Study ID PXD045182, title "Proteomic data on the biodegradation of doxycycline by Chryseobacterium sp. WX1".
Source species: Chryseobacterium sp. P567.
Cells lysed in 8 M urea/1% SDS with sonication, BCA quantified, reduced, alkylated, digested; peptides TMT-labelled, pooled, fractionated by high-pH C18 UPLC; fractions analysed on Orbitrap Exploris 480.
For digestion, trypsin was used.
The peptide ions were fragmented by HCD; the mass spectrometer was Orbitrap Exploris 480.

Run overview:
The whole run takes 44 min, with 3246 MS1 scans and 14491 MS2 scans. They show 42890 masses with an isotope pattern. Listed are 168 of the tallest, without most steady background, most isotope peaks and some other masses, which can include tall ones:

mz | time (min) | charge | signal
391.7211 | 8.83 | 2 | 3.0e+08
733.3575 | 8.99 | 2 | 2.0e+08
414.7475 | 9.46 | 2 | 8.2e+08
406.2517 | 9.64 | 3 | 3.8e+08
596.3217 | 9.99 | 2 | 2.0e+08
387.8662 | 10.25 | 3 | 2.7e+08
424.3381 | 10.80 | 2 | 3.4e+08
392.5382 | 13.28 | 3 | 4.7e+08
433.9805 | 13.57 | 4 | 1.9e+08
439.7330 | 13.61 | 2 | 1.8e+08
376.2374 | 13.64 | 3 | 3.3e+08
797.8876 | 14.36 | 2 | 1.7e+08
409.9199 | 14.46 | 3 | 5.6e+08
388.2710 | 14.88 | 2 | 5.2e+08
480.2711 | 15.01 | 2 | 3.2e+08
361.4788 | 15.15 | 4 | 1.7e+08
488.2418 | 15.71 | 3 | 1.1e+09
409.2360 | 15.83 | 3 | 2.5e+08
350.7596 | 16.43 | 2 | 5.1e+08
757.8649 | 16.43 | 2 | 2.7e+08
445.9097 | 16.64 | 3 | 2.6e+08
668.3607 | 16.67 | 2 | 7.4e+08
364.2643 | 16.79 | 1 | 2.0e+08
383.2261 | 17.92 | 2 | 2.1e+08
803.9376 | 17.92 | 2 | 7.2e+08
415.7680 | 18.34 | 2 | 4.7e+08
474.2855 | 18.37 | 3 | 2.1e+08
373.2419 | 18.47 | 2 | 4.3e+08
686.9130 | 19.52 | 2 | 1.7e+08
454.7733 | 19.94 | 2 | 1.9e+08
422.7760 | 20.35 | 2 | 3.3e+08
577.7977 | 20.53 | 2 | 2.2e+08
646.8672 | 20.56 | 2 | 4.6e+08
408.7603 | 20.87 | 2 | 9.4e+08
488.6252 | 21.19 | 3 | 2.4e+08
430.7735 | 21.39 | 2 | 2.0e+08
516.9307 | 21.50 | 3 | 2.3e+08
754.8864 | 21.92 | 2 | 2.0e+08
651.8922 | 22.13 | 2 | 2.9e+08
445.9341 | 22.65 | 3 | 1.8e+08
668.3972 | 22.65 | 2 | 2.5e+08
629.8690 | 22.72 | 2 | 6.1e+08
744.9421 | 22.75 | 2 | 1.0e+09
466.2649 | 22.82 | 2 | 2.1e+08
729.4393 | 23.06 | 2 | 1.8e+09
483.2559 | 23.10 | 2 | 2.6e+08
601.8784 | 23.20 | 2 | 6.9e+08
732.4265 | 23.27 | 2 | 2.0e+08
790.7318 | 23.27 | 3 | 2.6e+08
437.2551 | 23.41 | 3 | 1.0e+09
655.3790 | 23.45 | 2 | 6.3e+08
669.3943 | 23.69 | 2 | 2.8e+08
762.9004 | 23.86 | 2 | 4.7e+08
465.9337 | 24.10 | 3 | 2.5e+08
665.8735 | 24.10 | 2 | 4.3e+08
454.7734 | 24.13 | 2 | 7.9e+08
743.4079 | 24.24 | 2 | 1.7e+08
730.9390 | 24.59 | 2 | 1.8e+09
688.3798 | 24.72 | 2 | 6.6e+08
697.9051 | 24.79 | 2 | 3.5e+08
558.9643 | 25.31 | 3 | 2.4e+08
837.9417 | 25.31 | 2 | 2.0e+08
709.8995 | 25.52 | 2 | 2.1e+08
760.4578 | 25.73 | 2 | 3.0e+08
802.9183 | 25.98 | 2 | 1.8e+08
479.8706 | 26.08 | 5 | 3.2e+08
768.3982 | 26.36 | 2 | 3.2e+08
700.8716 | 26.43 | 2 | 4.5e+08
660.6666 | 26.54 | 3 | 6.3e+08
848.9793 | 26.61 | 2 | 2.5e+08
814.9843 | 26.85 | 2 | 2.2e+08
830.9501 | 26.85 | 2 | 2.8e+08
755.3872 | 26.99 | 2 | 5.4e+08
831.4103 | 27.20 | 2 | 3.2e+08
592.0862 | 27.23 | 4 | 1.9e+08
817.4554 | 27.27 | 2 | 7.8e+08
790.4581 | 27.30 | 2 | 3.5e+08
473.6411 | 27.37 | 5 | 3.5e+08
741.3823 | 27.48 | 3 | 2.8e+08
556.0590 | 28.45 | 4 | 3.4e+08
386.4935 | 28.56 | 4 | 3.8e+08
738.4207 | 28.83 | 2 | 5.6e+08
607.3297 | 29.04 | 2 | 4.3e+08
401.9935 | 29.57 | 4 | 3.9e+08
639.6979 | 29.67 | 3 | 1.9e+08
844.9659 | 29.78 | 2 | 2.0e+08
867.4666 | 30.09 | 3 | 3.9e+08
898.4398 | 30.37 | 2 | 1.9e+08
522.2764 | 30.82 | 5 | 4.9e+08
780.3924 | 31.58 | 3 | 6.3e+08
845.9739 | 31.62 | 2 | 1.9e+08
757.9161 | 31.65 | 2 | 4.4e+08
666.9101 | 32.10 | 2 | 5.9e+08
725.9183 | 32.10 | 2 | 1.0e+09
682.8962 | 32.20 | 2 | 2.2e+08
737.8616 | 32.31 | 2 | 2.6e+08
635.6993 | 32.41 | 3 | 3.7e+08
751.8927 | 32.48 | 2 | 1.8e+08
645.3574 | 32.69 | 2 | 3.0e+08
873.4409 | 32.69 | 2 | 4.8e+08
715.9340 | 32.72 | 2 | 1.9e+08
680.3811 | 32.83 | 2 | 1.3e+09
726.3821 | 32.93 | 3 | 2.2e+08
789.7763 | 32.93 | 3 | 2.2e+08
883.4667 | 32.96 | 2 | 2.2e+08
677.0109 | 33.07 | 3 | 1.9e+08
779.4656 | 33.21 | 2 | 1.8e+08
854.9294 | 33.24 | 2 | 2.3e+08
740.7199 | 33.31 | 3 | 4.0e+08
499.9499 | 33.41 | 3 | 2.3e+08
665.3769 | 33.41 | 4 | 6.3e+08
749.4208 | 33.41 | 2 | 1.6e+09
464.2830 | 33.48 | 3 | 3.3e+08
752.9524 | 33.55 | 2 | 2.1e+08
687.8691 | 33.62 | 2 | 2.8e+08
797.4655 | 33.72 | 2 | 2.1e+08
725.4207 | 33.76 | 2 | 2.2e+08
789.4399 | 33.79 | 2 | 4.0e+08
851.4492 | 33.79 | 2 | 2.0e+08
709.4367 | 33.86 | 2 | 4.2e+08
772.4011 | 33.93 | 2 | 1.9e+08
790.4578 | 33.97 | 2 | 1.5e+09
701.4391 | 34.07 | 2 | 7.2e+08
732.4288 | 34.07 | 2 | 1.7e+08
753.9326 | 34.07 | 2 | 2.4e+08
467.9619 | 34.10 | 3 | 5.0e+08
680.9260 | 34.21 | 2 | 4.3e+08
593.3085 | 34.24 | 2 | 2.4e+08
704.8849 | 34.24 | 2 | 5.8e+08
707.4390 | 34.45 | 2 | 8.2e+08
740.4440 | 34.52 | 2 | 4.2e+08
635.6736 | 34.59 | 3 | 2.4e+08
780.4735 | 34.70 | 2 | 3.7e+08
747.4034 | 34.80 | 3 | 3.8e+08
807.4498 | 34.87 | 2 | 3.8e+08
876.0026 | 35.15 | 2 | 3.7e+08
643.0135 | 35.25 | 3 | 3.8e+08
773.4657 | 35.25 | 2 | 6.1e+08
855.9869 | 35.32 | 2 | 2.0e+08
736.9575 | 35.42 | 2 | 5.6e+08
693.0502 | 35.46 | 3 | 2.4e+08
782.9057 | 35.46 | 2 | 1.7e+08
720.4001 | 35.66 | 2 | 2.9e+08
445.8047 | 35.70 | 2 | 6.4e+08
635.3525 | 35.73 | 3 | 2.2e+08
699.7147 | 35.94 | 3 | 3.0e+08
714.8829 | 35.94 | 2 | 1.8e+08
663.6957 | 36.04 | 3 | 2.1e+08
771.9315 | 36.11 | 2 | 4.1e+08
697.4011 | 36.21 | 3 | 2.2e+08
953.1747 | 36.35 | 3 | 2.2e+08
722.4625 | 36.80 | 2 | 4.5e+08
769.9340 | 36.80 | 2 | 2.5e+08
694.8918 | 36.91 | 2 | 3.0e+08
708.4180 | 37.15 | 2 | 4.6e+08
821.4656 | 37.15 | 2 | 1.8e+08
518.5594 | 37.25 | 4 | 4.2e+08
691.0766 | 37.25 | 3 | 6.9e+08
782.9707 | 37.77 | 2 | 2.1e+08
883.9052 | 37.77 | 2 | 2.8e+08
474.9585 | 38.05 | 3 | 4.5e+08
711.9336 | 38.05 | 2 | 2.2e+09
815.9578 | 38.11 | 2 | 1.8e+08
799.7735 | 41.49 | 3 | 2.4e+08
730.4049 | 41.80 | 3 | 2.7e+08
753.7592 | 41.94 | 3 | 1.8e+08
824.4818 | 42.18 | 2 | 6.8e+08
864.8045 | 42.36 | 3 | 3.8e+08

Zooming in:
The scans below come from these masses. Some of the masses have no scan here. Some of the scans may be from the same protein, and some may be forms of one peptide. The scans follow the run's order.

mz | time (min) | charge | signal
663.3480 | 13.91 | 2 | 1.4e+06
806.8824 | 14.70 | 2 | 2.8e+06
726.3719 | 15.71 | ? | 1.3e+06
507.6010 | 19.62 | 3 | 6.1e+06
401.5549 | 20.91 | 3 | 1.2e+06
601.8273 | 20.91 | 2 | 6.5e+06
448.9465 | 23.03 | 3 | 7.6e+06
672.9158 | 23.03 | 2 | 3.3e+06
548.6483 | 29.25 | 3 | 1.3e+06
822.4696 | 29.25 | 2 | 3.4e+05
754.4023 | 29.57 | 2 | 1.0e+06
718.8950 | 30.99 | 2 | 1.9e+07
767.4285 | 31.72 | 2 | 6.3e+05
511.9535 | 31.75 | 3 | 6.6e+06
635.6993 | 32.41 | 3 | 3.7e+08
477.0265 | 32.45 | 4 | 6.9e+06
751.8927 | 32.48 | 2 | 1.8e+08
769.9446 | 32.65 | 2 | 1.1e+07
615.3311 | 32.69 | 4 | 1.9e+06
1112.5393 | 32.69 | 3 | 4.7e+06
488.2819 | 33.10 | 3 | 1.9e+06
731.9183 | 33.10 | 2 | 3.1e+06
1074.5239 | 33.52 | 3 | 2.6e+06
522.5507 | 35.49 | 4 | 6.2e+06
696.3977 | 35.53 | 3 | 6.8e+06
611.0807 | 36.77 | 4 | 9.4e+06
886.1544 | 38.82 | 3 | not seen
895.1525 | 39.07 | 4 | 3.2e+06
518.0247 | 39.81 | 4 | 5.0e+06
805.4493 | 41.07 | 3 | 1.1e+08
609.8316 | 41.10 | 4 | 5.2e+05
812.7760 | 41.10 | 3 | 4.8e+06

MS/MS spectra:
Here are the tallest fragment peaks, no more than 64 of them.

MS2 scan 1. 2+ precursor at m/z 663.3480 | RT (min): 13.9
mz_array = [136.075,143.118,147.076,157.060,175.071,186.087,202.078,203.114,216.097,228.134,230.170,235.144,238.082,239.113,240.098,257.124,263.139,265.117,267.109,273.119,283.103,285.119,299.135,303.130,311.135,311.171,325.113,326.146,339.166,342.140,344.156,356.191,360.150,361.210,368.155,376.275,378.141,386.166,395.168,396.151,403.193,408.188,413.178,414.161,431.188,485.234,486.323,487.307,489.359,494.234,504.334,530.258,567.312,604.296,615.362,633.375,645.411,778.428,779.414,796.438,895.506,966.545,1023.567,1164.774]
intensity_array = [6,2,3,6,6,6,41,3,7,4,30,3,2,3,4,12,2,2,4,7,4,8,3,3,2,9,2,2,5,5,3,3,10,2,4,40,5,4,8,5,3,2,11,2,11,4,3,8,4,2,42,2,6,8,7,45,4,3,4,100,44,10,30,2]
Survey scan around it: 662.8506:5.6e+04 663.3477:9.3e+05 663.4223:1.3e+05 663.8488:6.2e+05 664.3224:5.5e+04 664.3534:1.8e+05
What each peak is: 376.275: y1 +K(tmt) | 504.334: y2 +Q | 633.375: y3 +E | 796.438: y4 +Y | 895.506: y5 +V | 966.545: y6 +A | 1023.567: y7 +G | 175.071: b2 +SS | 303.130: b3 +Q | 360.150: b4 +G | 431.188: b5 +A | 530.258: b6 +V | 486.323: y2-18 | 487.307: y2-17 | 615.362: y3-18 | 778.428: y4-18 | 779.414: y4-17 | 567.312: y8-18^2 | 157.060: b2-18 | 285.119: b3-18 | 342.140: b4-18 | 413.178: b5-18 | 414.161: b5-17 | 147.076: a2 | 403.193: a5 | 186.087: int(QG) | 216.097: int(SQ) | 228.134: int(GAV) | 235.144: int(VY-28) | 257.124: int(QGA) | 263.139: int(VY) | 273.119: int(SQG) | 344.156: int(SQGA) | 356.191: int(QGAV) | 136.075: imm. Y | 230.170: intact tag
Proposed peptide: SSQGAVYEQK(tmt) 99%

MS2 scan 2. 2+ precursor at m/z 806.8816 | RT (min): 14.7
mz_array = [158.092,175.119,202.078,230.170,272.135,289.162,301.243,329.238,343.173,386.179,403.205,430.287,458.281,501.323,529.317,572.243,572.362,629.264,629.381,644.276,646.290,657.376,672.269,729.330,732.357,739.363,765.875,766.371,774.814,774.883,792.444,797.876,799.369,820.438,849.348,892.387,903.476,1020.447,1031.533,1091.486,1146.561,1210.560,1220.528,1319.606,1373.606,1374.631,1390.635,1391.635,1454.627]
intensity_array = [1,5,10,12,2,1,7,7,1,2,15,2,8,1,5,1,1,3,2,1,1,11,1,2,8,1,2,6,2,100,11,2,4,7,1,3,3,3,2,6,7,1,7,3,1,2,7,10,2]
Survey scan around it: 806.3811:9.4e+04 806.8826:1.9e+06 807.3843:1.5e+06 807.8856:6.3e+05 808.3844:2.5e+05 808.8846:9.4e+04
What each peak is: 175.119: y1 +R | 289.162: y2 +N | 403.205: y3 +N | 646.290: y5 +QD | 329.238: b1 +(tmt)-V | 458.281: b2 +E | 529.317: b3 +A | 657.376: b4 +Q | 820.438: b5 +Y | 1210.560: b8 +M(ox)QD | 158.092: y1-17 | 272.135: y2-17 | 386.179: y3-17 | 629.264: y5-17 | 729.330: y6-64 | 892.387: y7-64 | 1020.447: y8-64 | 1091.486: y9-64 | 1220.528: y10-64 | 903.476: b6-64 | 1031.533: b7-64 | 1146.561: b8-64 | 301.243: a1 | 430.287: a2 | 501.323: a3 | 629.381: a4 | 792.444: a5 | 774.883: p-64^2 | 797.876: p-18^2 | 230.170: intact tag
Proposed peptide: (tmt)-VEAQYM(ox)QDNNR 99%

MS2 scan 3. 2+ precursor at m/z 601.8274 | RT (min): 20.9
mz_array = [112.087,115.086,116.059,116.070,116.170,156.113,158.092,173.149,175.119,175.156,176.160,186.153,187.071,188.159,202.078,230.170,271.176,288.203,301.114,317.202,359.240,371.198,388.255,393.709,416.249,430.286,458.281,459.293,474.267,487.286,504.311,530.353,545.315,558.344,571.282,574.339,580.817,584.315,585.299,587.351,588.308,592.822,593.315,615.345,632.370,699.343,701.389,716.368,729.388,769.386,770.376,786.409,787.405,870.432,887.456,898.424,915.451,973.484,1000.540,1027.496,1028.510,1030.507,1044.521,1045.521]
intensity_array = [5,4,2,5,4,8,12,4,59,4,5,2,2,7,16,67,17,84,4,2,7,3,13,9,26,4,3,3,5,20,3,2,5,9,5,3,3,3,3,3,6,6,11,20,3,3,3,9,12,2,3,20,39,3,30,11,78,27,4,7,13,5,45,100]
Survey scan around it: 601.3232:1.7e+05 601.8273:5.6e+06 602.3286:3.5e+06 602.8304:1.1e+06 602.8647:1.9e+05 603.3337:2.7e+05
What each peak is: 175.119: y1 +R | 288.203: y2 +I | 474.267: y4 +GE | 588.308: y5 +N | 716.368: y6 +Q | 787.405: y7 +A | 416.249: b1 +(tmt)-W | 487.286: b2 +A | 615.345: b3 +Q | 729.388: b4 +N | 786.409: b5 +G | 915.451: b6 +E | 158.092: y1-17 | 271.176: y2-17 | 571.282: y5-17 | 699.343: y6-17 | 770.376: y7-17 | 769.386: b5-17 | 898.424: b6-17 | 388.255: a1 | 459.293: a2 | 587.351: a3 | 701.389: a4 | 887.456: a6 | 592.822: p-18^2 | 593.315: p-17^2 | 187.071: int(GE) | 301.114: int(NGE) | 112.087: imm. R-17 | 230.170: intact tag
Proposed peptide: (tmt)-WAQNGEIR 98%

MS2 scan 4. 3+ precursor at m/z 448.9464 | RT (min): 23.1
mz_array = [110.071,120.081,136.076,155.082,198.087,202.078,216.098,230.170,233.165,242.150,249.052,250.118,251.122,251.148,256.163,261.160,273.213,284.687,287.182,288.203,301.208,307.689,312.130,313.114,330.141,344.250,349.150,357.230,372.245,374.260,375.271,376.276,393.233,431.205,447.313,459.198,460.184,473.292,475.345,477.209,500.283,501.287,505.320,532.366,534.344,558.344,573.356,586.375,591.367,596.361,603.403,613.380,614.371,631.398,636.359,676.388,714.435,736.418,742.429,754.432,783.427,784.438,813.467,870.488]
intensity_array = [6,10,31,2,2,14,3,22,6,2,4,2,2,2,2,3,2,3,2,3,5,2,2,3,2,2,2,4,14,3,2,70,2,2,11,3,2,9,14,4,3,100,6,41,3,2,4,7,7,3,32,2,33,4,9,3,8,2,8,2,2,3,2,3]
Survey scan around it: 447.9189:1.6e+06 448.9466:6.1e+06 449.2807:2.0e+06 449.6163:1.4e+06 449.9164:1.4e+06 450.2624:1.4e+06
What each peak is: 376.276: y1 +K(tmt) | 475.345: y2 +V | 532.366: y3 +G | 603.403: y4 +A | 301.208: b1 +(tmt)-A | 372.245: b2 +A | 501.287: b3 +E | 614.371: b4 +I | 742.429: b5 +Q | 813.467: b6 +A | 870.488: b7 +G | 586.375: y4-17 | 714.435: y5-17 | 596.361: b4-18 | 273.213: a1 | 344.250: a2 | 473.292: a3 | 242.150: int(IQ) | 230.170: intact tag
Proposed peptide: (tmt)-AAEIQAGVK(tmt) 99%

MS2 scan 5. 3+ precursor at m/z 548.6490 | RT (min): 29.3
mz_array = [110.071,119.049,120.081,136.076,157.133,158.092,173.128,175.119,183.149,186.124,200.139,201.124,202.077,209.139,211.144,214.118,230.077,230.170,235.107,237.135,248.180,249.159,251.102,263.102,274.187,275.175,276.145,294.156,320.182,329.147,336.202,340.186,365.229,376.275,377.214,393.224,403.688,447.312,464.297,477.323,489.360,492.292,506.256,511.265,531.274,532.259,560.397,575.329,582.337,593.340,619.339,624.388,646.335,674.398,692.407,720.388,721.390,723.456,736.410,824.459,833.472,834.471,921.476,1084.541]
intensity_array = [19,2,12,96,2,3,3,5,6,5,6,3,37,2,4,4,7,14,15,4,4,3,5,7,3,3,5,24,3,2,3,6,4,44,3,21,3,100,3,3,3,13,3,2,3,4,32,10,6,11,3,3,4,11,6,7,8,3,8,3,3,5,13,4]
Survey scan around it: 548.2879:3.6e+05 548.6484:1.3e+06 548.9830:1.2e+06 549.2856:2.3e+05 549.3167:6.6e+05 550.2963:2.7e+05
What each peak is: 376.275: y1 +K(tmt) | 447.312: y2 +A | 560.397: y3 +L | 723.456: y4 +Y | 294.156: b3 +GVH | 393.224: b4 +V | 492.292: b5 +V | 593.340: b6 +T | 692.407: b7 +V | 921.476: b9 +ND | 1084.541: b10 +Y | 276.145: b3-18 | 575.329: b6-18 | 674.398: b7-18 | 365.229: a4 | 464.297: a5 | 173.128: int(VT-28) | 186.124: int(VN-28) | 201.124: int(VT) | 209.139: int(VH-28) | 214.118: int(VN) | 230.077: int(ND) | 237.135: int(VH) | 329.147: int(VND) | 336.202: int(VHV) | 110.071: imm. H | 136.076: imm. Y | 230.170: intact tag
Proposed peptide: GVHVVTVNDYLAK(tmt) 99%

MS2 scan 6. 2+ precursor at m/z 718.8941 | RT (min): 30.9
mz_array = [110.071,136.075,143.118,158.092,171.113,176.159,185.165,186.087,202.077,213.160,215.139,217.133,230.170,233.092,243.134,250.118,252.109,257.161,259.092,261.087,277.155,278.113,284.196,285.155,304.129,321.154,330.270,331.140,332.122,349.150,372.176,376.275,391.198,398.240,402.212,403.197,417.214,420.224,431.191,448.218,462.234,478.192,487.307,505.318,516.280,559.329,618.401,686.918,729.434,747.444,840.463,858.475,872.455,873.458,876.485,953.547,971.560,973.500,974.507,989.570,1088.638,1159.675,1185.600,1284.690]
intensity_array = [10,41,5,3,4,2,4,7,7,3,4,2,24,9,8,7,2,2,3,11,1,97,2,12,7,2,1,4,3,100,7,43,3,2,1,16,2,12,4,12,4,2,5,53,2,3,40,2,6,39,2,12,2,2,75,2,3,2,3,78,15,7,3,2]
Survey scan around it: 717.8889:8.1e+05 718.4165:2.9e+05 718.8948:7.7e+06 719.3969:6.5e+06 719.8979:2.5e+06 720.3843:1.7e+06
What each peak is: 376.275: y1 +K(tmt) | 505.318: y2 +E | 618.401: y3 +I | 747.444: y4 +E | 876.485: y5 +E | 989.570: y6 +I | 1088.638: y7 +V | 1159.675: y8 +A | 278.113: b2 +YN | 349.150: b3 +A | 448.218: b4 +V | 487.307: y2-18 | 729.434: y4-18 | 858.475: y5-18 | 971.560: y6-18 | 261.087: b2-17 | 331.140: b3-18 | 332.122: b3-17 | 431.191: b4-17 | 250.118: a2 | 321.154: a3 | 420.224: a4 | 143.118: int(AV-28) | 158.092: int(NA-28) | 171.113: int(AV) | 185.165: int(VI-28) | 186.087: int(NA) | 213.160: int(VI) | 215.139: int(IE-28) | 243.134: int(IE) | 259.092: int(EE) | 284.196: int(AVI) | 285.155: int(NAV) | 372.176: int(IEE) | 398.240: int(NAVI) | 136.075: imm. Y | 230.170: intact tag
Proposed peptide: YNAVIEEIEK(tmt) 99%

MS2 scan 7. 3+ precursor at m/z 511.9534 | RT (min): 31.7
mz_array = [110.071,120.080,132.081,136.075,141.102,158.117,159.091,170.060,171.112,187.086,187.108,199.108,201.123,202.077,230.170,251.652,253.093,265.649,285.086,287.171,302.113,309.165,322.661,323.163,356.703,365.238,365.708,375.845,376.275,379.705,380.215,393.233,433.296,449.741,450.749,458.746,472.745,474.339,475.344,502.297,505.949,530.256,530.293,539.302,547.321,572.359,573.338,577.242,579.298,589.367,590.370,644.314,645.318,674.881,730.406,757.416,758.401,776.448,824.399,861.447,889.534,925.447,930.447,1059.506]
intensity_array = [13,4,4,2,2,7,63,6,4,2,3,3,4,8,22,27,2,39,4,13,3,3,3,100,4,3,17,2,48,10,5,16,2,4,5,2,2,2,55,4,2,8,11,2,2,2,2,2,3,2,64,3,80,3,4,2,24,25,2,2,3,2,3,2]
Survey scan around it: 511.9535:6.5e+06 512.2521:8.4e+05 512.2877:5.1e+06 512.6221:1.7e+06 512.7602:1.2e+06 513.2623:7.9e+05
What each peak is: 376.275: y1 +K(tmt) | 475.344: y2 +V | 590.370: y3 +D | 776.448: y4 +W | 889.534: y5 +L | 393.233: b1 +(tmt)-Y | 530.293: b2 +H | 265.649: b2^2 | 645.318: b3 +D | 323.163: b3^2 | 758.401: b4 +L | 379.705: b4^2 | 472.745: b5^2 +W | 1059.506: b6 +D | 530.256: b6^2 | 572.359: y3-18 | 380.215: y4-17^2 | 365.238: a1 | 502.297: a2 | 730.406: a4 | 505.949: p-18^3 | 253.093: int(HD) | 302.113: int(WD) | 110.071: imm. H | 136.075: imm. Y | 159.091: imm. W | 230.170: intact tag
Proposed peptide: (tmt)-YHDLWDVK(tmt) 99%

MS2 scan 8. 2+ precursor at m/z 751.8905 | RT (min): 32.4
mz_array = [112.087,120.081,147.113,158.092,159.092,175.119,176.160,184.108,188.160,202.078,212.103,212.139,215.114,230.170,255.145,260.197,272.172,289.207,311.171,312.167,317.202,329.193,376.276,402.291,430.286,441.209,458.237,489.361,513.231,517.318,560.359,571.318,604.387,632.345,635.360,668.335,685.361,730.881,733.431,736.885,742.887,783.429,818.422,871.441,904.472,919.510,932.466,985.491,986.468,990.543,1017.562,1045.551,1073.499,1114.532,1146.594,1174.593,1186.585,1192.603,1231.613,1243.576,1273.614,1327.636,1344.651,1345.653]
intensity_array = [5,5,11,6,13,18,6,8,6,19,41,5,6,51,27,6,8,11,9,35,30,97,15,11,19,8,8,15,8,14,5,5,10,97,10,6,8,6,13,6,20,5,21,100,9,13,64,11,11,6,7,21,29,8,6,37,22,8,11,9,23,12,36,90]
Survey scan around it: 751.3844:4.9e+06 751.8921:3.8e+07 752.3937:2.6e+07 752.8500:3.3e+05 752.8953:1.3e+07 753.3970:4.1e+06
What each peak is: 175.119: y1 +R | 272.172: y2 +P | 329.193: y3 +G | 458.237: y4 +E | 571.318: y5 +I | 685.361: y6 +N | 871.441: y7 +W | 986.468: y8 +D | 1073.499: y9 +S | 1186.585: y10 +L | 317.202: b1 +(tmt)-S | 430.286: b2 +L | 517.318: b3 +S | 632.345: b4 +D | 818.422: b5 +W | 932.466: b6 +N | 1045.551: b7 +I | 1174.593: b8 +E | 1231.613: b9 +G | 158.092: y1-17 | 255.145: y2-17 | 312.167: y3-17 | 441.209: y4-17 | 668.335: y6-17 | 289.207: a1 | 402.291: a2 | 904.472: a6 | 1017.562: a7 | 1146.594: a8 | 742.887: p-18^2 | 112.087: imm. R-17 | 159.092: imm. W | 230.170: intact tag
Proposed peptide: (tmt)-SLSDWNIEGPR 99%

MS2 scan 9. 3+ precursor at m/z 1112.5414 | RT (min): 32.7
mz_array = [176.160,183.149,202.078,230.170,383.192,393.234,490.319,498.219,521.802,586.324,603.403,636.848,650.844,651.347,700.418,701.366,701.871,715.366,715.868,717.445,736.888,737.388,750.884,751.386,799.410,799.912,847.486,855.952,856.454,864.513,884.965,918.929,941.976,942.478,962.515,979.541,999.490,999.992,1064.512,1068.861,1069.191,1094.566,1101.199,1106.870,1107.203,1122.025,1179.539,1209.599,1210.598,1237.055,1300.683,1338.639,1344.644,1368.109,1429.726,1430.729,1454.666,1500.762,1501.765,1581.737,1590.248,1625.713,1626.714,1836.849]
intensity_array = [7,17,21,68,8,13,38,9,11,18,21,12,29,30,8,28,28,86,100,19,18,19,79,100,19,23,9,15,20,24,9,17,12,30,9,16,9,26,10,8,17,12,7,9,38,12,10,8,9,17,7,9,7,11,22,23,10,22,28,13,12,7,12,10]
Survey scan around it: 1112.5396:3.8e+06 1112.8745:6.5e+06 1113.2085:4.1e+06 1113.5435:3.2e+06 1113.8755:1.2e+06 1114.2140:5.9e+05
What each peak is: 490.319: y2 +K(tmt)N | 603.403: y3 +L | 717.445: y4 +N | 864.513: y5 +F | 979.541: y6 +D | 1094.566: y7 +D | 1209.599: y8 +D | 1338.639: y9 +E | 1625.713: y12 +GDD | 393.234: b1 +(tmt)-Y | 521.802: b4^2 +YK(tmt)E | 586.324: b5^2 +E | 1300.683: b6 +E | 650.844: b6^2 | 1429.726: b7 +E | 715.366: b7^2 | 1500.762: b8 +A | 750.884: b8^2 | 799.410: b9^2 +P | 855.952: b10^2 +L | 941.976: b12^2 +GD | 999.490: b13^2 +D | 700.418: y4-17 | 847.486: y5-17 | 962.515: y6-17 | 1106.870: p-17^3 | 383.192: int(PLGD) | 498.219: int(PLGDD) | 230.170: intact tag | 651.347: b6^2 M+1 | 715.868: b7^2 M+1 | 751.386: b8^2 M+1 | 799.912: b9^2 M+1 | 856.454: b10^2 M+1 | 1210.598: y8 M+1 | 1430.729: b7 M+1 | 1501.765: b8 M+1 | 1626.714: y12 M+1
Proposed peptide: (tmt)-YYK(tmt)EEEEAPLGDDEDDDFNLK(tmt)N 99%

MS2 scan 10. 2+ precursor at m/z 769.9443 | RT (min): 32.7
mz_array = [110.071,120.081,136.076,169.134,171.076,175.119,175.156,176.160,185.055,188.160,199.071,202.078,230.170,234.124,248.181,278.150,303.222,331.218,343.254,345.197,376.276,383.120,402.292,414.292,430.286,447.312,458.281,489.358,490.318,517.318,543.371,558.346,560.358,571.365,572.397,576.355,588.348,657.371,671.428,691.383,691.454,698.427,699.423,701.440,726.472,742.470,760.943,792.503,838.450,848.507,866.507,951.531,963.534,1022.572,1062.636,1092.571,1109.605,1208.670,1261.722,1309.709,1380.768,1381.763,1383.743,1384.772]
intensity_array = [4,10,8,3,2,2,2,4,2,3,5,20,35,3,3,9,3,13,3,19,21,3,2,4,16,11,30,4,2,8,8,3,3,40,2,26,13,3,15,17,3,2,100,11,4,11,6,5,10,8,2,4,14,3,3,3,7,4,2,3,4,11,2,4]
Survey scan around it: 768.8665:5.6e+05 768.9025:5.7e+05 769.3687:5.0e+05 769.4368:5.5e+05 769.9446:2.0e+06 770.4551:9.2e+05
What each peak is: 376.276: y1 +K(tmt) | 447.312: y2 +A | 576.355: y3 +E | 691.383: y4 +N(deam) | 838.450: y5 +F | 951.531: y6 +I | 1022.572: y7 +A | 1109.605: y8 +S | 1208.670: y9 +V | 331.218: b1 +(tmt)-T | 430.286: b2 +V | 517.318: b3 +S | 701.440: b5 +AI | 848.507: b6 +F | 963.534: b7 +N(deam) | 1092.571: b8 +E | 558.346: y3-18 | 303.222: a1 | 402.292: a2 | 760.943: p-18^2 | 120.081: imm. F | 230.170: intact tag
Proposed peptide: (tmt)-TVSAIFN(deam)EAK(tmt) 99%

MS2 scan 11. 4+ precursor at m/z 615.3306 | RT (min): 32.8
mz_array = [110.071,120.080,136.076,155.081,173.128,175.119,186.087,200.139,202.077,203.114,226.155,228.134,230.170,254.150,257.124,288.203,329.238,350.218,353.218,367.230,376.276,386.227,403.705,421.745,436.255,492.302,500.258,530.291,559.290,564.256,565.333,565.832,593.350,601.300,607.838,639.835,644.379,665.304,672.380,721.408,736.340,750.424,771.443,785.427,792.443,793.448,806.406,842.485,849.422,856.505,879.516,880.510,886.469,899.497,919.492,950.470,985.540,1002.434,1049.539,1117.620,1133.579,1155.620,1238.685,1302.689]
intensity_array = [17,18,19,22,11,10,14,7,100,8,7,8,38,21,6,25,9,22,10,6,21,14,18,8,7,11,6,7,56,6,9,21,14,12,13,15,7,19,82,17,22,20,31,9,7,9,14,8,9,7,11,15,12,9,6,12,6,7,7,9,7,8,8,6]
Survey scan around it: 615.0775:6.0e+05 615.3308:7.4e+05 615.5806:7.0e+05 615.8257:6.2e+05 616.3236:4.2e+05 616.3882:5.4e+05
What each peak is: 175.119: y1 +R | 564.256: y5 | 665.304: y6 +T | 736.340: y7 +A | 849.422: y8 +I | 950.470: y9 +T | 1049.539: y10 +V | 1302.689: y13 +PGV | 559.290: b3 +(tmt)-EAE | 672.380: b4 +I | 771.443: b5 +V | 842.485: b6 +A | 899.497: b7 +G | 1155.620: b10 +AGQ | 500.258: y5-64 | 785.427: y8-64 | 886.469: y9-64 | 985.540: y10-64 | 1238.685: y13-64 | 644.379: a4 | 186.087: int(GAG) | 228.134: int(VAG) | 254.150: int(PGV) | 257.124: int(AGQ) | 353.218: int(PGVV) | 230.170: intact tag
Proposed peptide: (tmt)-EAEIVAGAGQPGVVTIATNM(ox)AGR isolated at M+1 99%

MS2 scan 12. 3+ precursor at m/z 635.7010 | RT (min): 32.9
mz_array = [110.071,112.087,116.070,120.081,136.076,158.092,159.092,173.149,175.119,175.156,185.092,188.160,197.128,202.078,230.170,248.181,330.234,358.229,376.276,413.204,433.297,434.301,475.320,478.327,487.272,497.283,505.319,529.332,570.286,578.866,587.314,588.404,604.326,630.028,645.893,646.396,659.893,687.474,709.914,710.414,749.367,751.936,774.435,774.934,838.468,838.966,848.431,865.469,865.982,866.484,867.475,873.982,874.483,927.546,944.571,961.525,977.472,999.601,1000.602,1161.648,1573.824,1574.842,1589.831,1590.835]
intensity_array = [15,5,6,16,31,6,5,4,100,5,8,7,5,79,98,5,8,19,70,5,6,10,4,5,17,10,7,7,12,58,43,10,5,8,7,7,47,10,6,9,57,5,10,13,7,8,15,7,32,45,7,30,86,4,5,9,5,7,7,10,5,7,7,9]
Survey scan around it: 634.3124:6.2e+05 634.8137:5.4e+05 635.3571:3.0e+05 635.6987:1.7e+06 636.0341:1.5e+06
What each peak is: 175.119: y1 +R | 587.314: y5 | 944.571: y6 +K(tmt) | 529.332: y7^2 +L | 578.866: y8^2 +V | 709.914: y10^2 +FD | 774.435: y11^2 +E | 358.229: b1 +(tmt)-Q | 487.272: b2 +E | 749.367: b4 +FD | 848.431: b5 +V | 961.525: b6 +L | 659.893: b7^2 +K(tmt) | 751.936: b9^2 +PS | 865.982: b11^2 +ID | 158.092: y1-17 | 570.286: y5-17 | 927.546: y6-17 | 330.234: a1 | 630.028: p-17^3 | 185.092: int(PS) | 413.204: int(PSID) | 112.087: imm. R-17 | 120.081: imm. F | 230.170: intact tag | 710.414: y10^2 M+1 | 774.934: y11^2 M+1 | 866.484: b11^2 M+1
Proposed peptide: (tmt)-QEFDVLK(tmt)PSIDR 99%

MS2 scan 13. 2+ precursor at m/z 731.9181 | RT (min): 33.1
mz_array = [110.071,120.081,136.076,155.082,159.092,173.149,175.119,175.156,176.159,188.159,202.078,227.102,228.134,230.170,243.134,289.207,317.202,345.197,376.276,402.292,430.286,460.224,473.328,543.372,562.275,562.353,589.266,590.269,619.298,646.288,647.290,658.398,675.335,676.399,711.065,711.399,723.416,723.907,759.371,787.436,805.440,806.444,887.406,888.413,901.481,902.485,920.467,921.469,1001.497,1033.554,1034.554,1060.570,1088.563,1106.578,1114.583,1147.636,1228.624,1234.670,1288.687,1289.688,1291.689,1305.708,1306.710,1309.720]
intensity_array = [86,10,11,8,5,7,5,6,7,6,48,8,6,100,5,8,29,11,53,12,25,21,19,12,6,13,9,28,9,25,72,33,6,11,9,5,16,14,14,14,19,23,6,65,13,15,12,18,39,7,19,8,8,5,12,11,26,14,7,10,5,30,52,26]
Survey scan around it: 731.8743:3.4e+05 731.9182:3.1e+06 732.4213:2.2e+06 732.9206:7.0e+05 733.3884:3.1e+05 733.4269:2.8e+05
What each peak is: 376.276: y1 +K(tmt) | 562.353: y2 +W | 676.399: y3 +N | 805.440: y4 +E | 920.467: y5 +D | 1033.554: y6 +I | 317.202: b1 +(tmt)-S | 430.286: b2 +I | 543.372: b3 +I | 658.398: b4 +D | 787.436: b5 +E | 901.481: b6 +N | 289.207: a1 | 402.292: a2 | 159.092: imm. W | 230.170: intact tag
Proposed peptide: (tmt)-SIIDENWK(tmt) 99%

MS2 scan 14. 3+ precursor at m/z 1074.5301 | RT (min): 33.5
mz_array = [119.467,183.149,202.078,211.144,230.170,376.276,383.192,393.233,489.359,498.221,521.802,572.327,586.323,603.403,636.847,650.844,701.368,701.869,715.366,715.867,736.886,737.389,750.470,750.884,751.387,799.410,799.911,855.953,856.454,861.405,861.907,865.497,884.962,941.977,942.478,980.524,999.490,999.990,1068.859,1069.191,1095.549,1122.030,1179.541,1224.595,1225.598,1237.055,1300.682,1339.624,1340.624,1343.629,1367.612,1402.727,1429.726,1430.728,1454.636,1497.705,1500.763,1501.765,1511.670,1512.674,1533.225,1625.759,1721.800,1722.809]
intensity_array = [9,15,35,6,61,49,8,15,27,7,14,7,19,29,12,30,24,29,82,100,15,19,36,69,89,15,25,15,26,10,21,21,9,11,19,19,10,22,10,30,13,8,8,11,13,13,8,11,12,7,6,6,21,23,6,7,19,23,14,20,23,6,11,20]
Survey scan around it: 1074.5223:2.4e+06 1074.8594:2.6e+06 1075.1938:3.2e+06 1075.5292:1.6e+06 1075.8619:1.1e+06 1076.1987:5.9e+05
Compared with scan 9, this peptide measures about 114.03 Da lighter. Shared peaks include scan 9's b7, b7^2, b8, b8^2, b9^2, b10^2, b12^2 and b13^2. Shifted by that mass: that scan's y2 to 376.276 (y1 here), y3 to 489.359 (y2 here), y4 to 603.403 (y3 here), y5 to 750.470 (y4 here), y6 to 865.497 (y5 here).
What each peak is: 376.276: y1 +K(tmt) | 489.359: y2 +L | 603.403: y3 +N | 750.470: y4 +F | 865.497: y5 +D | 980.524: y6 +D | 1095.549: y7 +D | 1224.595: y8 +E | 1339.624: y9 +D | 1454.636: y10 +D | 1511.670: y11 +G | 1721.800: y13 +PL | 861.405: y13^2 | 393.233: b1 +(tmt)-Y | 521.802: b4^2 +YK(tmt)E | 586.323: b5^2 +E | 1300.682: b6 +E | 650.844: b6^2 | 1429.726: b7 +E | 715.366: b7^2 | 1500.763: b8 +A | 750.884: b8^2 | 799.410: b9^2 +P | 855.953: b10^2 +L | 941.977: b12^2 +GD | 999.490: b13^2 +D | 1068.859: p-17^3 | 183.149: int(PL-28) | 211.144: int(PL) | 383.192: int(PLGD) | 498.221: int(PLGDD) | 230.170: intact tag | 715.867: b7^2 M+1 | 751.387: b8^2 M+1 | 799.911: b9^2 M+1 | 856.454: b10^2 M+1 | 861.907: y13^2 M+1 | 942.478: b12^2 M+1 | 999.990: b13^2 M+1 | 1069.191: p-17^3 M+1 | 1225.598: y8 M+1 | 1340.624: y9 M+1 | 1430.728: b7 M+1 | 1501.765: b8 M+1 | 1512.674: y11 M+1 | 1722.809: y13 M+1
Proposed peptide: (tmt)-YYK(tmt)EEEEAPLGDDEDDDFNLK(tmt) 99%

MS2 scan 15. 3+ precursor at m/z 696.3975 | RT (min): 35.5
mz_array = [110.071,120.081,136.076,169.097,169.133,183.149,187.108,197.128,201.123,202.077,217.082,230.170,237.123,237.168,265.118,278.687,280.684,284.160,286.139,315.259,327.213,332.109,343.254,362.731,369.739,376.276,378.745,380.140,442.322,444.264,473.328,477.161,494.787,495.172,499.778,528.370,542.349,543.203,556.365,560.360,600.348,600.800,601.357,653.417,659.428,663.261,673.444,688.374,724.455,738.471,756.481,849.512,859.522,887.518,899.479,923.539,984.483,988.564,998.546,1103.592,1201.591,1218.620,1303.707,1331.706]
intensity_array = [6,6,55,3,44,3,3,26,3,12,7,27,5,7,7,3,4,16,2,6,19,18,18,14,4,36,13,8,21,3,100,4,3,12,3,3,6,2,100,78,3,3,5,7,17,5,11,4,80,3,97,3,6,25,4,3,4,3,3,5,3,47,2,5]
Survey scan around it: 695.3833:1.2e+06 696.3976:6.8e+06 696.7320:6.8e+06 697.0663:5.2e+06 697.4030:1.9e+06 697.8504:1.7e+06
What each peak is: 376.276: y1 +K(tmt) | 473.328: y2 +P | 237.168: y2^2 | 560.360: y3 +S | 280.684: y3^2 | 659.428: y4 +V | 756.481: y5 +P | 378.745: y5^2 | 343.254: b1 +(tmt)-I | 442.322: b2 +V | 556.365: b3 +N | 653.417: b4 +P | 724.455: b5 +A | 887.518: b6 +Y | 988.564: b7 +T | 1103.592: b8 +N(deam) | 1218.620: b9 +D | 1331.706: b10 +I | 542.349: y3-18 | 738.471: y5-18 | 369.739: y5-18^2 | 1201.591: b9-17 | 315.259: a1 | 528.370: a3 | 859.522: a6 | 1303.707: a10 | 169.097: int(PA) | 169.133: int(PV-28) | 187.108: int(VS) | 197.128: int(PV) | 217.082: int(TN(deam)) | 237.123: int(YT-28) | 265.118: int(YT) | 284.160: int(PVS) | 332.109: int(TN(deam)D) | 495.172: int(YTN(deam)D) | 663.261: int(PAYTN(deam)D) | 136.076: imm. Y | 230.170: intact tag
Proposed peptide: (tmt)-IVNPAYTN(deam)DIPVSPK(tmt) 99%

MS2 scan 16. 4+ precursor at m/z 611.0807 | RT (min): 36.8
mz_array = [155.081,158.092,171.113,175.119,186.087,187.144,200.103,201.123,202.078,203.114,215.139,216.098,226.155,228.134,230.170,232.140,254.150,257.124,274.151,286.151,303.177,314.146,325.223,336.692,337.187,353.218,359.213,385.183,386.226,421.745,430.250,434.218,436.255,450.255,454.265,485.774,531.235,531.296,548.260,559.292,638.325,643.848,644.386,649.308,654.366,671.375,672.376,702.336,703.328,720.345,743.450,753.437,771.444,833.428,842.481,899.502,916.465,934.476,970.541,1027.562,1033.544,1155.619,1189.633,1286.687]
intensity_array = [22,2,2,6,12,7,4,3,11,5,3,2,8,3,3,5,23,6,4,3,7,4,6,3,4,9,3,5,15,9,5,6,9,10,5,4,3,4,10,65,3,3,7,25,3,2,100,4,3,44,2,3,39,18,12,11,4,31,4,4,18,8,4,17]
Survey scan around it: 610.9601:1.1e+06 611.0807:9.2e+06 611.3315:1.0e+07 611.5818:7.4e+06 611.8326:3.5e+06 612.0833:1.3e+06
What each peak is: 175.119: y1 +R | 232.140: y2 +G | 303.177: y3 +A | 434.218: y4 +M | 548.260: y5 +N | 649.308: y6 +T | 720.345: y7 +A | 833.428: y8 +I | 934.476: y9 +T | 1033.544: y10 +V | 1189.633: y12 +GV | 1286.687: y13 +P | 643.848: y13^2 | 359.213: b1 +(tmt)-E | 430.250: b2 +A | 559.292: b3 +E | 672.376: b4 +I | 771.444: b5 +V | 842.481: b6 +A | 899.502: b7 +G | 970.541: b8 +A | 1027.562: b9 +G | 1155.619: b10 +Q | 158.092: y1-17 | 286.151: y3-17 | 531.235: y5-17 | 702.336: y7-18 | 916.465: y9-18 | 654.366: b4-18 | 753.437: b5-18 | 531.296: a3 | 743.450: a5 | 155.081: int(PG) | 171.113: int(VA) | 186.087: int(GQ) | 187.144: int(TI-28) | 200.103: int(AGA) | 201.123: int(VT) | 215.139: int(TI) | 216.098: int(TN) | 228.134: int(VAG) | 254.150: int(PGV) | 257.124: int(AGQ) | 314.146: int(GAGQ) | 353.218: int(PGVV) | 454.265: int(PGVVT) | 230.170: intact tag
Proposed peptide: (tmt)-EAEIVAGAGQPGVVTIATNMAGR 99%

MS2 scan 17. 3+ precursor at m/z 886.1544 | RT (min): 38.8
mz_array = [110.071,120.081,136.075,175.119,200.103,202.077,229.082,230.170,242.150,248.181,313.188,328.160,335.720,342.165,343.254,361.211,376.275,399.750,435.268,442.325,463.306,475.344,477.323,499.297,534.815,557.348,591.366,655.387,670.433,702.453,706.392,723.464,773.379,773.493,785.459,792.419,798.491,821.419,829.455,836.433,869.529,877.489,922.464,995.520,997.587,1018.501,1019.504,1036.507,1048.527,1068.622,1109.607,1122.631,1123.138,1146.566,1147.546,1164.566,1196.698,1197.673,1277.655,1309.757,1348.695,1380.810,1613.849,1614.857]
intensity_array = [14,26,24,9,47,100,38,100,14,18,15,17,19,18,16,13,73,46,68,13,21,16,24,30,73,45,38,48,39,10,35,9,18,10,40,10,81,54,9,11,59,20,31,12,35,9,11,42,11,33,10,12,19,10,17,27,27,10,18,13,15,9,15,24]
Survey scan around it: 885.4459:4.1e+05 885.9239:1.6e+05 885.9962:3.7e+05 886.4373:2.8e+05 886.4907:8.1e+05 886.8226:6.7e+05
What each peak is: 376.275: y1 +K(tmt) | 477.323: y2 +T | 591.366: y3 +N | 706.392: y4 +D | 343.254: b1 +(tmt)-I | 442.325: b2 +V | 557.348: b3 +D | 670.433: b4 +L | 798.491: b5 +Q | 869.529: b6 +A | 997.587: b7 +Q | 1068.622: b8 +A | 1309.757: b10 +QL | 1380.810: b11 +A | 1018.501: y7-17 | 1146.566: y8-17 | 313.188: int(LQA) | 328.160: int(QAQ) | 230.170: intact tag | 1019.504: y7-17 M+1
Proposed peptide: (tmt)-IVDLQAQAQLALQNTNDNTK(tmt) 90%

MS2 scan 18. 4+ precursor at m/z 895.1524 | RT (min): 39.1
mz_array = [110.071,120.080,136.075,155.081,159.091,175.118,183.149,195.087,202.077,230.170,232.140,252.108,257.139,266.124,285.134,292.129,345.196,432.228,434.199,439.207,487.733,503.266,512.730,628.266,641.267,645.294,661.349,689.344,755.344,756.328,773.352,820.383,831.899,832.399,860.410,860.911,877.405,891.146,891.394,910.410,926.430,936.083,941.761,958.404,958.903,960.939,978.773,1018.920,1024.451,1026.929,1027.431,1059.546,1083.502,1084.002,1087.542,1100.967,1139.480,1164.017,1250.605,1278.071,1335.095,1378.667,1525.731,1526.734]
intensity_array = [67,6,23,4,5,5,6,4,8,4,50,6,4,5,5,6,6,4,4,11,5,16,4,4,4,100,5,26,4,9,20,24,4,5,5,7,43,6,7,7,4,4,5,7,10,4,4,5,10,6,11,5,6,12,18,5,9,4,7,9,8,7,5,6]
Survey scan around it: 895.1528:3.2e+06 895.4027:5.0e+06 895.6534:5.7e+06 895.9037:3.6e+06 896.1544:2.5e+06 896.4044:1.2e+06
What each peak is: 175.118: y1 +R | 232.140: y2 +G | 434.199: y4 +SD | 645.294: y6 +PN | 773.352: y7 +Q | 910.410: y8 +H | 1024.451: y9 +N | 512.730: y9^2 | 1139.480: y10 +D | 958.404: y17^2 | 1026.929: y18^2 +H | 345.196: b1 +(tmt)-D | 432.228: b2 +S | 503.266: b3 +A | 689.344: b4 +W | 820.383: b5 +M | 877.405: b6 +G | 1087.542: b8 +PL | 1250.605: b9 +Y | 1378.667: b10 +Q | 1525.731: b11 +F | 831.899: b12^2 +H | 860.410: b13^2 +G | 1083.502: b17^2 | 628.266: y6-17 | 755.344: y7-18 | 756.328: y7-17 | 960.939: b15-17^2 | 661.349: a4 | 1059.546: a8 | 155.081: int(GP) | 195.087: int(HG) | 252.108: int(NH) | 257.139: int(FH-28) | 266.124: int(HQ) | 285.134: int(FH) | 292.129: int(YQ) | 110.071: imm. H | 120.080: imm. F | 136.075: imm. Y | 159.091: imm. W | 230.170: intact tag | 832.399: b12^2 M+1 | 860.911: b13^2 M+1 | 958.903: y17^2 M+1 | 1027.431: y18^2 M+1 | 1084.002: b17^2 M+1 | 1526.734: b11 M+1
Proposed peptide: (tmt)-DSAWMGPLYQFHGMSIDC(cam)IDNHQPNSDGR 99%

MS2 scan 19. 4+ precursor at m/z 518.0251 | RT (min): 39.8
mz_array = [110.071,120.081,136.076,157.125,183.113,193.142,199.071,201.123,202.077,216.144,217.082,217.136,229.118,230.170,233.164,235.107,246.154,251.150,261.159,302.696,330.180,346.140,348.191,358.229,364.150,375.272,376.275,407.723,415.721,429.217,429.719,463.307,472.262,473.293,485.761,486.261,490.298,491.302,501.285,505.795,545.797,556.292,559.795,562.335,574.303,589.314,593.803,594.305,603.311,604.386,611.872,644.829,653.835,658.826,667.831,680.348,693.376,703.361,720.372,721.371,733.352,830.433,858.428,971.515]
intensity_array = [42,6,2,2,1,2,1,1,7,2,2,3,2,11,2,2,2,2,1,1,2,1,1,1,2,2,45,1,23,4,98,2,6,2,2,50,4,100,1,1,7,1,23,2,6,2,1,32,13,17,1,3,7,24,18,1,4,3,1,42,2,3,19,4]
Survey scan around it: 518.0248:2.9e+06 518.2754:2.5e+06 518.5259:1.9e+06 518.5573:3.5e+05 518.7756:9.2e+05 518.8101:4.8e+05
What each peak is: 376.275: y1 +K(tmt) | 491.302: y2 +D | 246.154: y2^2 | 604.386: y3 +I | 302.696: y3^2 | 358.229: b1 +(tmt)-Q | 574.303: b3 +ES | 721.371: b4 +F | 858.428: b5 +H | 429.719: b5^2 | 971.515: b6 +L | 486.261: b6^2 | 559.795: b7^2 +F | 603.311: b8^2 +S | 667.831: b9^2 +E | 733.352: b10^2 +M | 473.293: y2-18 | 556.292: b3-18 | 703.361: b4-18 | 594.305: b8-18^2 | 658.826: b9-18^2 | 693.376: a4 | 830.433: a5 | 199.071: int(ES-18) | 201.123: int(ID-28) | 217.082: int(ES) | 229.118: int(ID) | 233.164: int(LF-28) | 235.107: int(SF) | 251.150: int(HL) | 261.159: int(LF) | 330.180: int(LFS-18) | 346.140: int(ESF-18) | 348.191: int(LFS) | 364.150: int(ESF) | 110.071: imm. H | 120.081: imm. F | 230.170: intact tag
Proposed peptide: (tmt)-QESFHLFSEMIDK(tmt) 99%

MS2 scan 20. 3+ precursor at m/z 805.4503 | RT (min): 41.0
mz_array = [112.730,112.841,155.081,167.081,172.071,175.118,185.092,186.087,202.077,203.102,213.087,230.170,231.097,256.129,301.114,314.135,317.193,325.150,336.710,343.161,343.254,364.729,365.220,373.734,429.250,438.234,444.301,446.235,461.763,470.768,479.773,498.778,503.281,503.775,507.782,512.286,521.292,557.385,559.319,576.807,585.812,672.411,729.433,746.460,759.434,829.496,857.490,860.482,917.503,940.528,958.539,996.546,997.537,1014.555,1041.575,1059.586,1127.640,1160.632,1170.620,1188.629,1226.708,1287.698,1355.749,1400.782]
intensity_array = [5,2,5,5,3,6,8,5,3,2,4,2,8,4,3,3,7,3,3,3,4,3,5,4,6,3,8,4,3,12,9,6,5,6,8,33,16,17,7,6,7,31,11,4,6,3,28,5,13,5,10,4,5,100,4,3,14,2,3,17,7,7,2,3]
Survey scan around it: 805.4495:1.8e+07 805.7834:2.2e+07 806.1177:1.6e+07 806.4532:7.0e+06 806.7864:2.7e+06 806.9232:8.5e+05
What each peak is: 175.118: y1 +R | 317.193: y3 +AA | 446.235: y4 +E | 559.319: y5 +L | 759.434: y7 +SI | 860.482: y8 +T | 917.503: y9 +G | 1014.555: y10 +P | 507.782: y10^2 | 1127.640: y11 +L | 1226.708: y12 +V | 1355.749: y13 +E | 343.254: b1 +(tmt)-I | 444.301: b2 +T | 557.385: b3 +I | 672.411: b4 +D | 729.433: b5 +G | 857.490: b6 +Q | 958.539: b7 +T | 1059.586: b8 +T | 1188.629: b9 +E | 1287.698: b10 +V | 1400.782: b11 +L | 996.546: y10-18 | 997.537: y10-17 | 498.778: y10-18^2 | 940.528: b7-18 | 1041.575: b8-18 | 1170.620: b9-18 | 829.496: a6 | 1160.632: a9 | 155.081: int(PG) | 185.092: int(TT-18) | 186.087: int(GQ) | 203.102: int(TT) | 213.087: int(TE-18) | 231.097: int(TE) | 256.129: int(PGT) | 301.114: int(DGQ) | 343.161: int(PGTS) | 230.170: intact tag
Proposed peptide: (tmt)-ITIDGQTTEVLPGTSILEAAR 98%

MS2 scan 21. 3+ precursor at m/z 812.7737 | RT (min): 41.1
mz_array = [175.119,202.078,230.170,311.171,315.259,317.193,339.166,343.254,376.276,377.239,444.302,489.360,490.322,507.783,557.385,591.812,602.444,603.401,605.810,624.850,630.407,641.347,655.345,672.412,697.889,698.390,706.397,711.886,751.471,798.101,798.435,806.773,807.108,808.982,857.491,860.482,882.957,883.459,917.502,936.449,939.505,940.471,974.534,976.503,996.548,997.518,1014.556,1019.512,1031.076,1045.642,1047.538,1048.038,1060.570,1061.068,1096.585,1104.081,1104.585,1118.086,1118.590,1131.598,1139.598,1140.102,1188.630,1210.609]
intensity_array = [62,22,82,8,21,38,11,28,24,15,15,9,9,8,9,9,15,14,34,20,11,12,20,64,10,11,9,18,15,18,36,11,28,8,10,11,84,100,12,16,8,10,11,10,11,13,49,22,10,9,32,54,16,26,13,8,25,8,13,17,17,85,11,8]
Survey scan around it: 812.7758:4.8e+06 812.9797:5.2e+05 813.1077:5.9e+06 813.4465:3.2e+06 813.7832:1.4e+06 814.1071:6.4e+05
Compared with scan 20, this peptide measures about 21.97 Da heavier. The peaks in common include scan 20's b4, b6, y1, y3, y8, y9, y10 and y10^2. Shifted by that mass: scan 20's b9 to 1210.609.
What each peak is: 175.119: y1 +R | 317.193: y3 +AA | 860.482: y8 | 917.502: y9 +G | 1014.556: y10 +P | 507.783: y10^2 | 882.957: y17^2 | 940.471: y18^2 +D | 1047.538: y20^2 +TI | 343.254: b1 +(tmt)-I | 444.302: b2 +T | 557.385: b3 +I | 672.412: b4 +D | 857.491: b6 +GQ | 1210.609: b9 +TTE(na) | 996.548: y10-18 | 315.259: a1 | 806.773: p-18^3 | 807.108: p-17^3 | 230.170: intact tag | 883.459: y17^2 M+1 | 1048.038: y20^2 M+1
Proposed peptide: (tmt)-ITIDGQTTEVLPGTSILEAAR with a sodium ion in place of a proton (+21.982 Da); the site is not settled 90%

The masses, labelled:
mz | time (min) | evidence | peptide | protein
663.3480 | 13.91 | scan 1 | SSQGAVYEQK(tmt) | secA
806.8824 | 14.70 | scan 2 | (tmt)-VEAQYM(ox)QDNNR | secA
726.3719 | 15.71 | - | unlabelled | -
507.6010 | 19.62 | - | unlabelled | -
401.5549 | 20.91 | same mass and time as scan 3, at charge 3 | (tmt)-WAQNGEIR | secA
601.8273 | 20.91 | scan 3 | (tmt)-WAQNGEIR | secA
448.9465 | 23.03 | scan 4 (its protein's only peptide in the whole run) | (tmt)-AAEIQAGVK(tmt) | Porin (A0A411DR30) (rests on one peptide)
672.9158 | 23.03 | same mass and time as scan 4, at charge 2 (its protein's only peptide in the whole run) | (tmt)-AAEIQAGVK(tmt) | Porin (A0A411DR30) (rests on one peptide)
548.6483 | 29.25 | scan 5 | GVHVVTVNDYLAK(tmt) | secA
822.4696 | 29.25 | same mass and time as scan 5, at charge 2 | GVHVVTVNDYLAK(tmt) | secA
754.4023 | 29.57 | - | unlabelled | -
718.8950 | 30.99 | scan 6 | YNAVIEEIEK(tmt) | a variant or close relative of secA
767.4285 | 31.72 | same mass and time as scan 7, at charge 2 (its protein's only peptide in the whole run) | (tmt)-YHDLWDVK(tmt) | Uncharacterized protein (A0A411DU00) (rests on one peptide)
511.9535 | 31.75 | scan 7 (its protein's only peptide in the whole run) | (tmt)-YHDLWDVK(tmt) | Uncharacterized protein (A0A411DU00) (rests on one peptide)
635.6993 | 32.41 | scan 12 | (tmt)-QEFDVLK(tmt)PSIDR | secA
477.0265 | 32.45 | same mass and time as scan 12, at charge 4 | (tmt)-QEFDVLK(tmt)PSIDR | secA
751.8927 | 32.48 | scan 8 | (tmt)-SLSDWNIEGPR | 2Fe-2S iron-sulfur cluster binding domain-containing protein (A0A411DPI6)
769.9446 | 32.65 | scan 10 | (tmt)-TVSAIFN(deam)EAK(tmt) | secA
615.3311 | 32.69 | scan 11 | (tmt)-EAEIVAGAGQPGVVTIATNM(ox)AGR isolated at M+1 | secA
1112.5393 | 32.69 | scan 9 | (tmt)-YYK(tmt)EEEEAPLGDDEDDDFNLK(tmt)N | CcoQ/FixQ family Cbb3-type cytochrome c oxidase assembly chaperone (A0A1Z3W5M2)
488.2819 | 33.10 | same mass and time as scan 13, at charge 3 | (tmt)-SIIDENWK(tmt) | secA
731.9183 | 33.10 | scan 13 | (tmt)-SIIDENWK(tmt) | secA
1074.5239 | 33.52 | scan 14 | (tmt)-YYK(tmt)EEEEAPLGDDEDDDFNLK(tmt) | CcoQ/FixQ family Cbb3-type cytochrome c oxidase assembly chaperone (A0A1Z3W5M2)
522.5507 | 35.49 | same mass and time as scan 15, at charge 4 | (tmt)-IVNPAYTN(deam)DIPVSPK(tmt) | non-specific protein-tyrosine kinase (A0A411DQV5)
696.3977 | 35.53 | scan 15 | (tmt)-IVNPAYTN(deam)DIPVSPK(tmt) | non-specific protein-tyrosine kinase (A0A411DQV5)
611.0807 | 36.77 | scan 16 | (tmt)-EAEIVAGAGQPGVVTIATNMAGR | secA
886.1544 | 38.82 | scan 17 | (tmt)-IVDLQAQAQLALQNTNDNTK(tmt) | non-specific protein-tyrosine kinase (A0A411DQV5)
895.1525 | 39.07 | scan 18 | (tmt)-DSAWMGPLYQFHGMSIDC(cam)IDNHQPNSDGR | secA
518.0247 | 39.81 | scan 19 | (tmt)-QESFHLFSEMIDK(tmt) | secA
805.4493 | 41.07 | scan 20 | (tmt)-ITIDGQTTEVLPGTSILEAAR | 2Fe-2S iron-sulfur cluster binding domain-containing protein (A0A411DPI6)
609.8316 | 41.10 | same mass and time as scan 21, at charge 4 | (tmt)-ITIDGQTTEVLPGTSILEAAR + a sodium ion in place of a proton (+21.982 Da) (site open) | 2Fe-2S iron-sulfur cluster binding domain-containing protein (A0A411DPI6)
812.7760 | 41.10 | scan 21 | (tmt)-ITIDGQTTEVLPGTSILEAAR with a sodium ion in place of a proton (+21.982 Da) (unlocalised) | 2Fe-2S iron-sulfur cluster binding domain-containing protein (A0A411DPI6)

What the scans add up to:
- Scans 1, 2, 3, 5, 6, 10, 11, 12, 13, 16, 18 and 19: 11 peptides of Protein translocase subunit SecA (secA, A0A1Z3W5Y9, Chryseobacterium indologenes) or of its close relatives.
- Scans 8, 20 and 21: 2 peptides of 2Fe-2S iron-sulfur cluster binding domain-containing protein (EU348_14180, A0A411DPI6, Chryseobacterium indologenes). These scans cover residues 10-30 and 285-295 of its 332 residues.
- Scans 9 and 14: 2 peptides of CcoQ/FixQ family Cbb3-type cytochrome c oxidase assembly chaperone (EG352_13695, A0A1Z3W5M2, Chryseobacterium indologenes). These scans cover residues 45-66 of its 66 residues.
- Scans 15 and 17: 2 peptides of non-specific protein-tyrosine kinase (EU348_16755, A0A411DQV5, Chryseobacterium indologenes). These scans cover residues 296-315 and 470-484 of its 781 residues.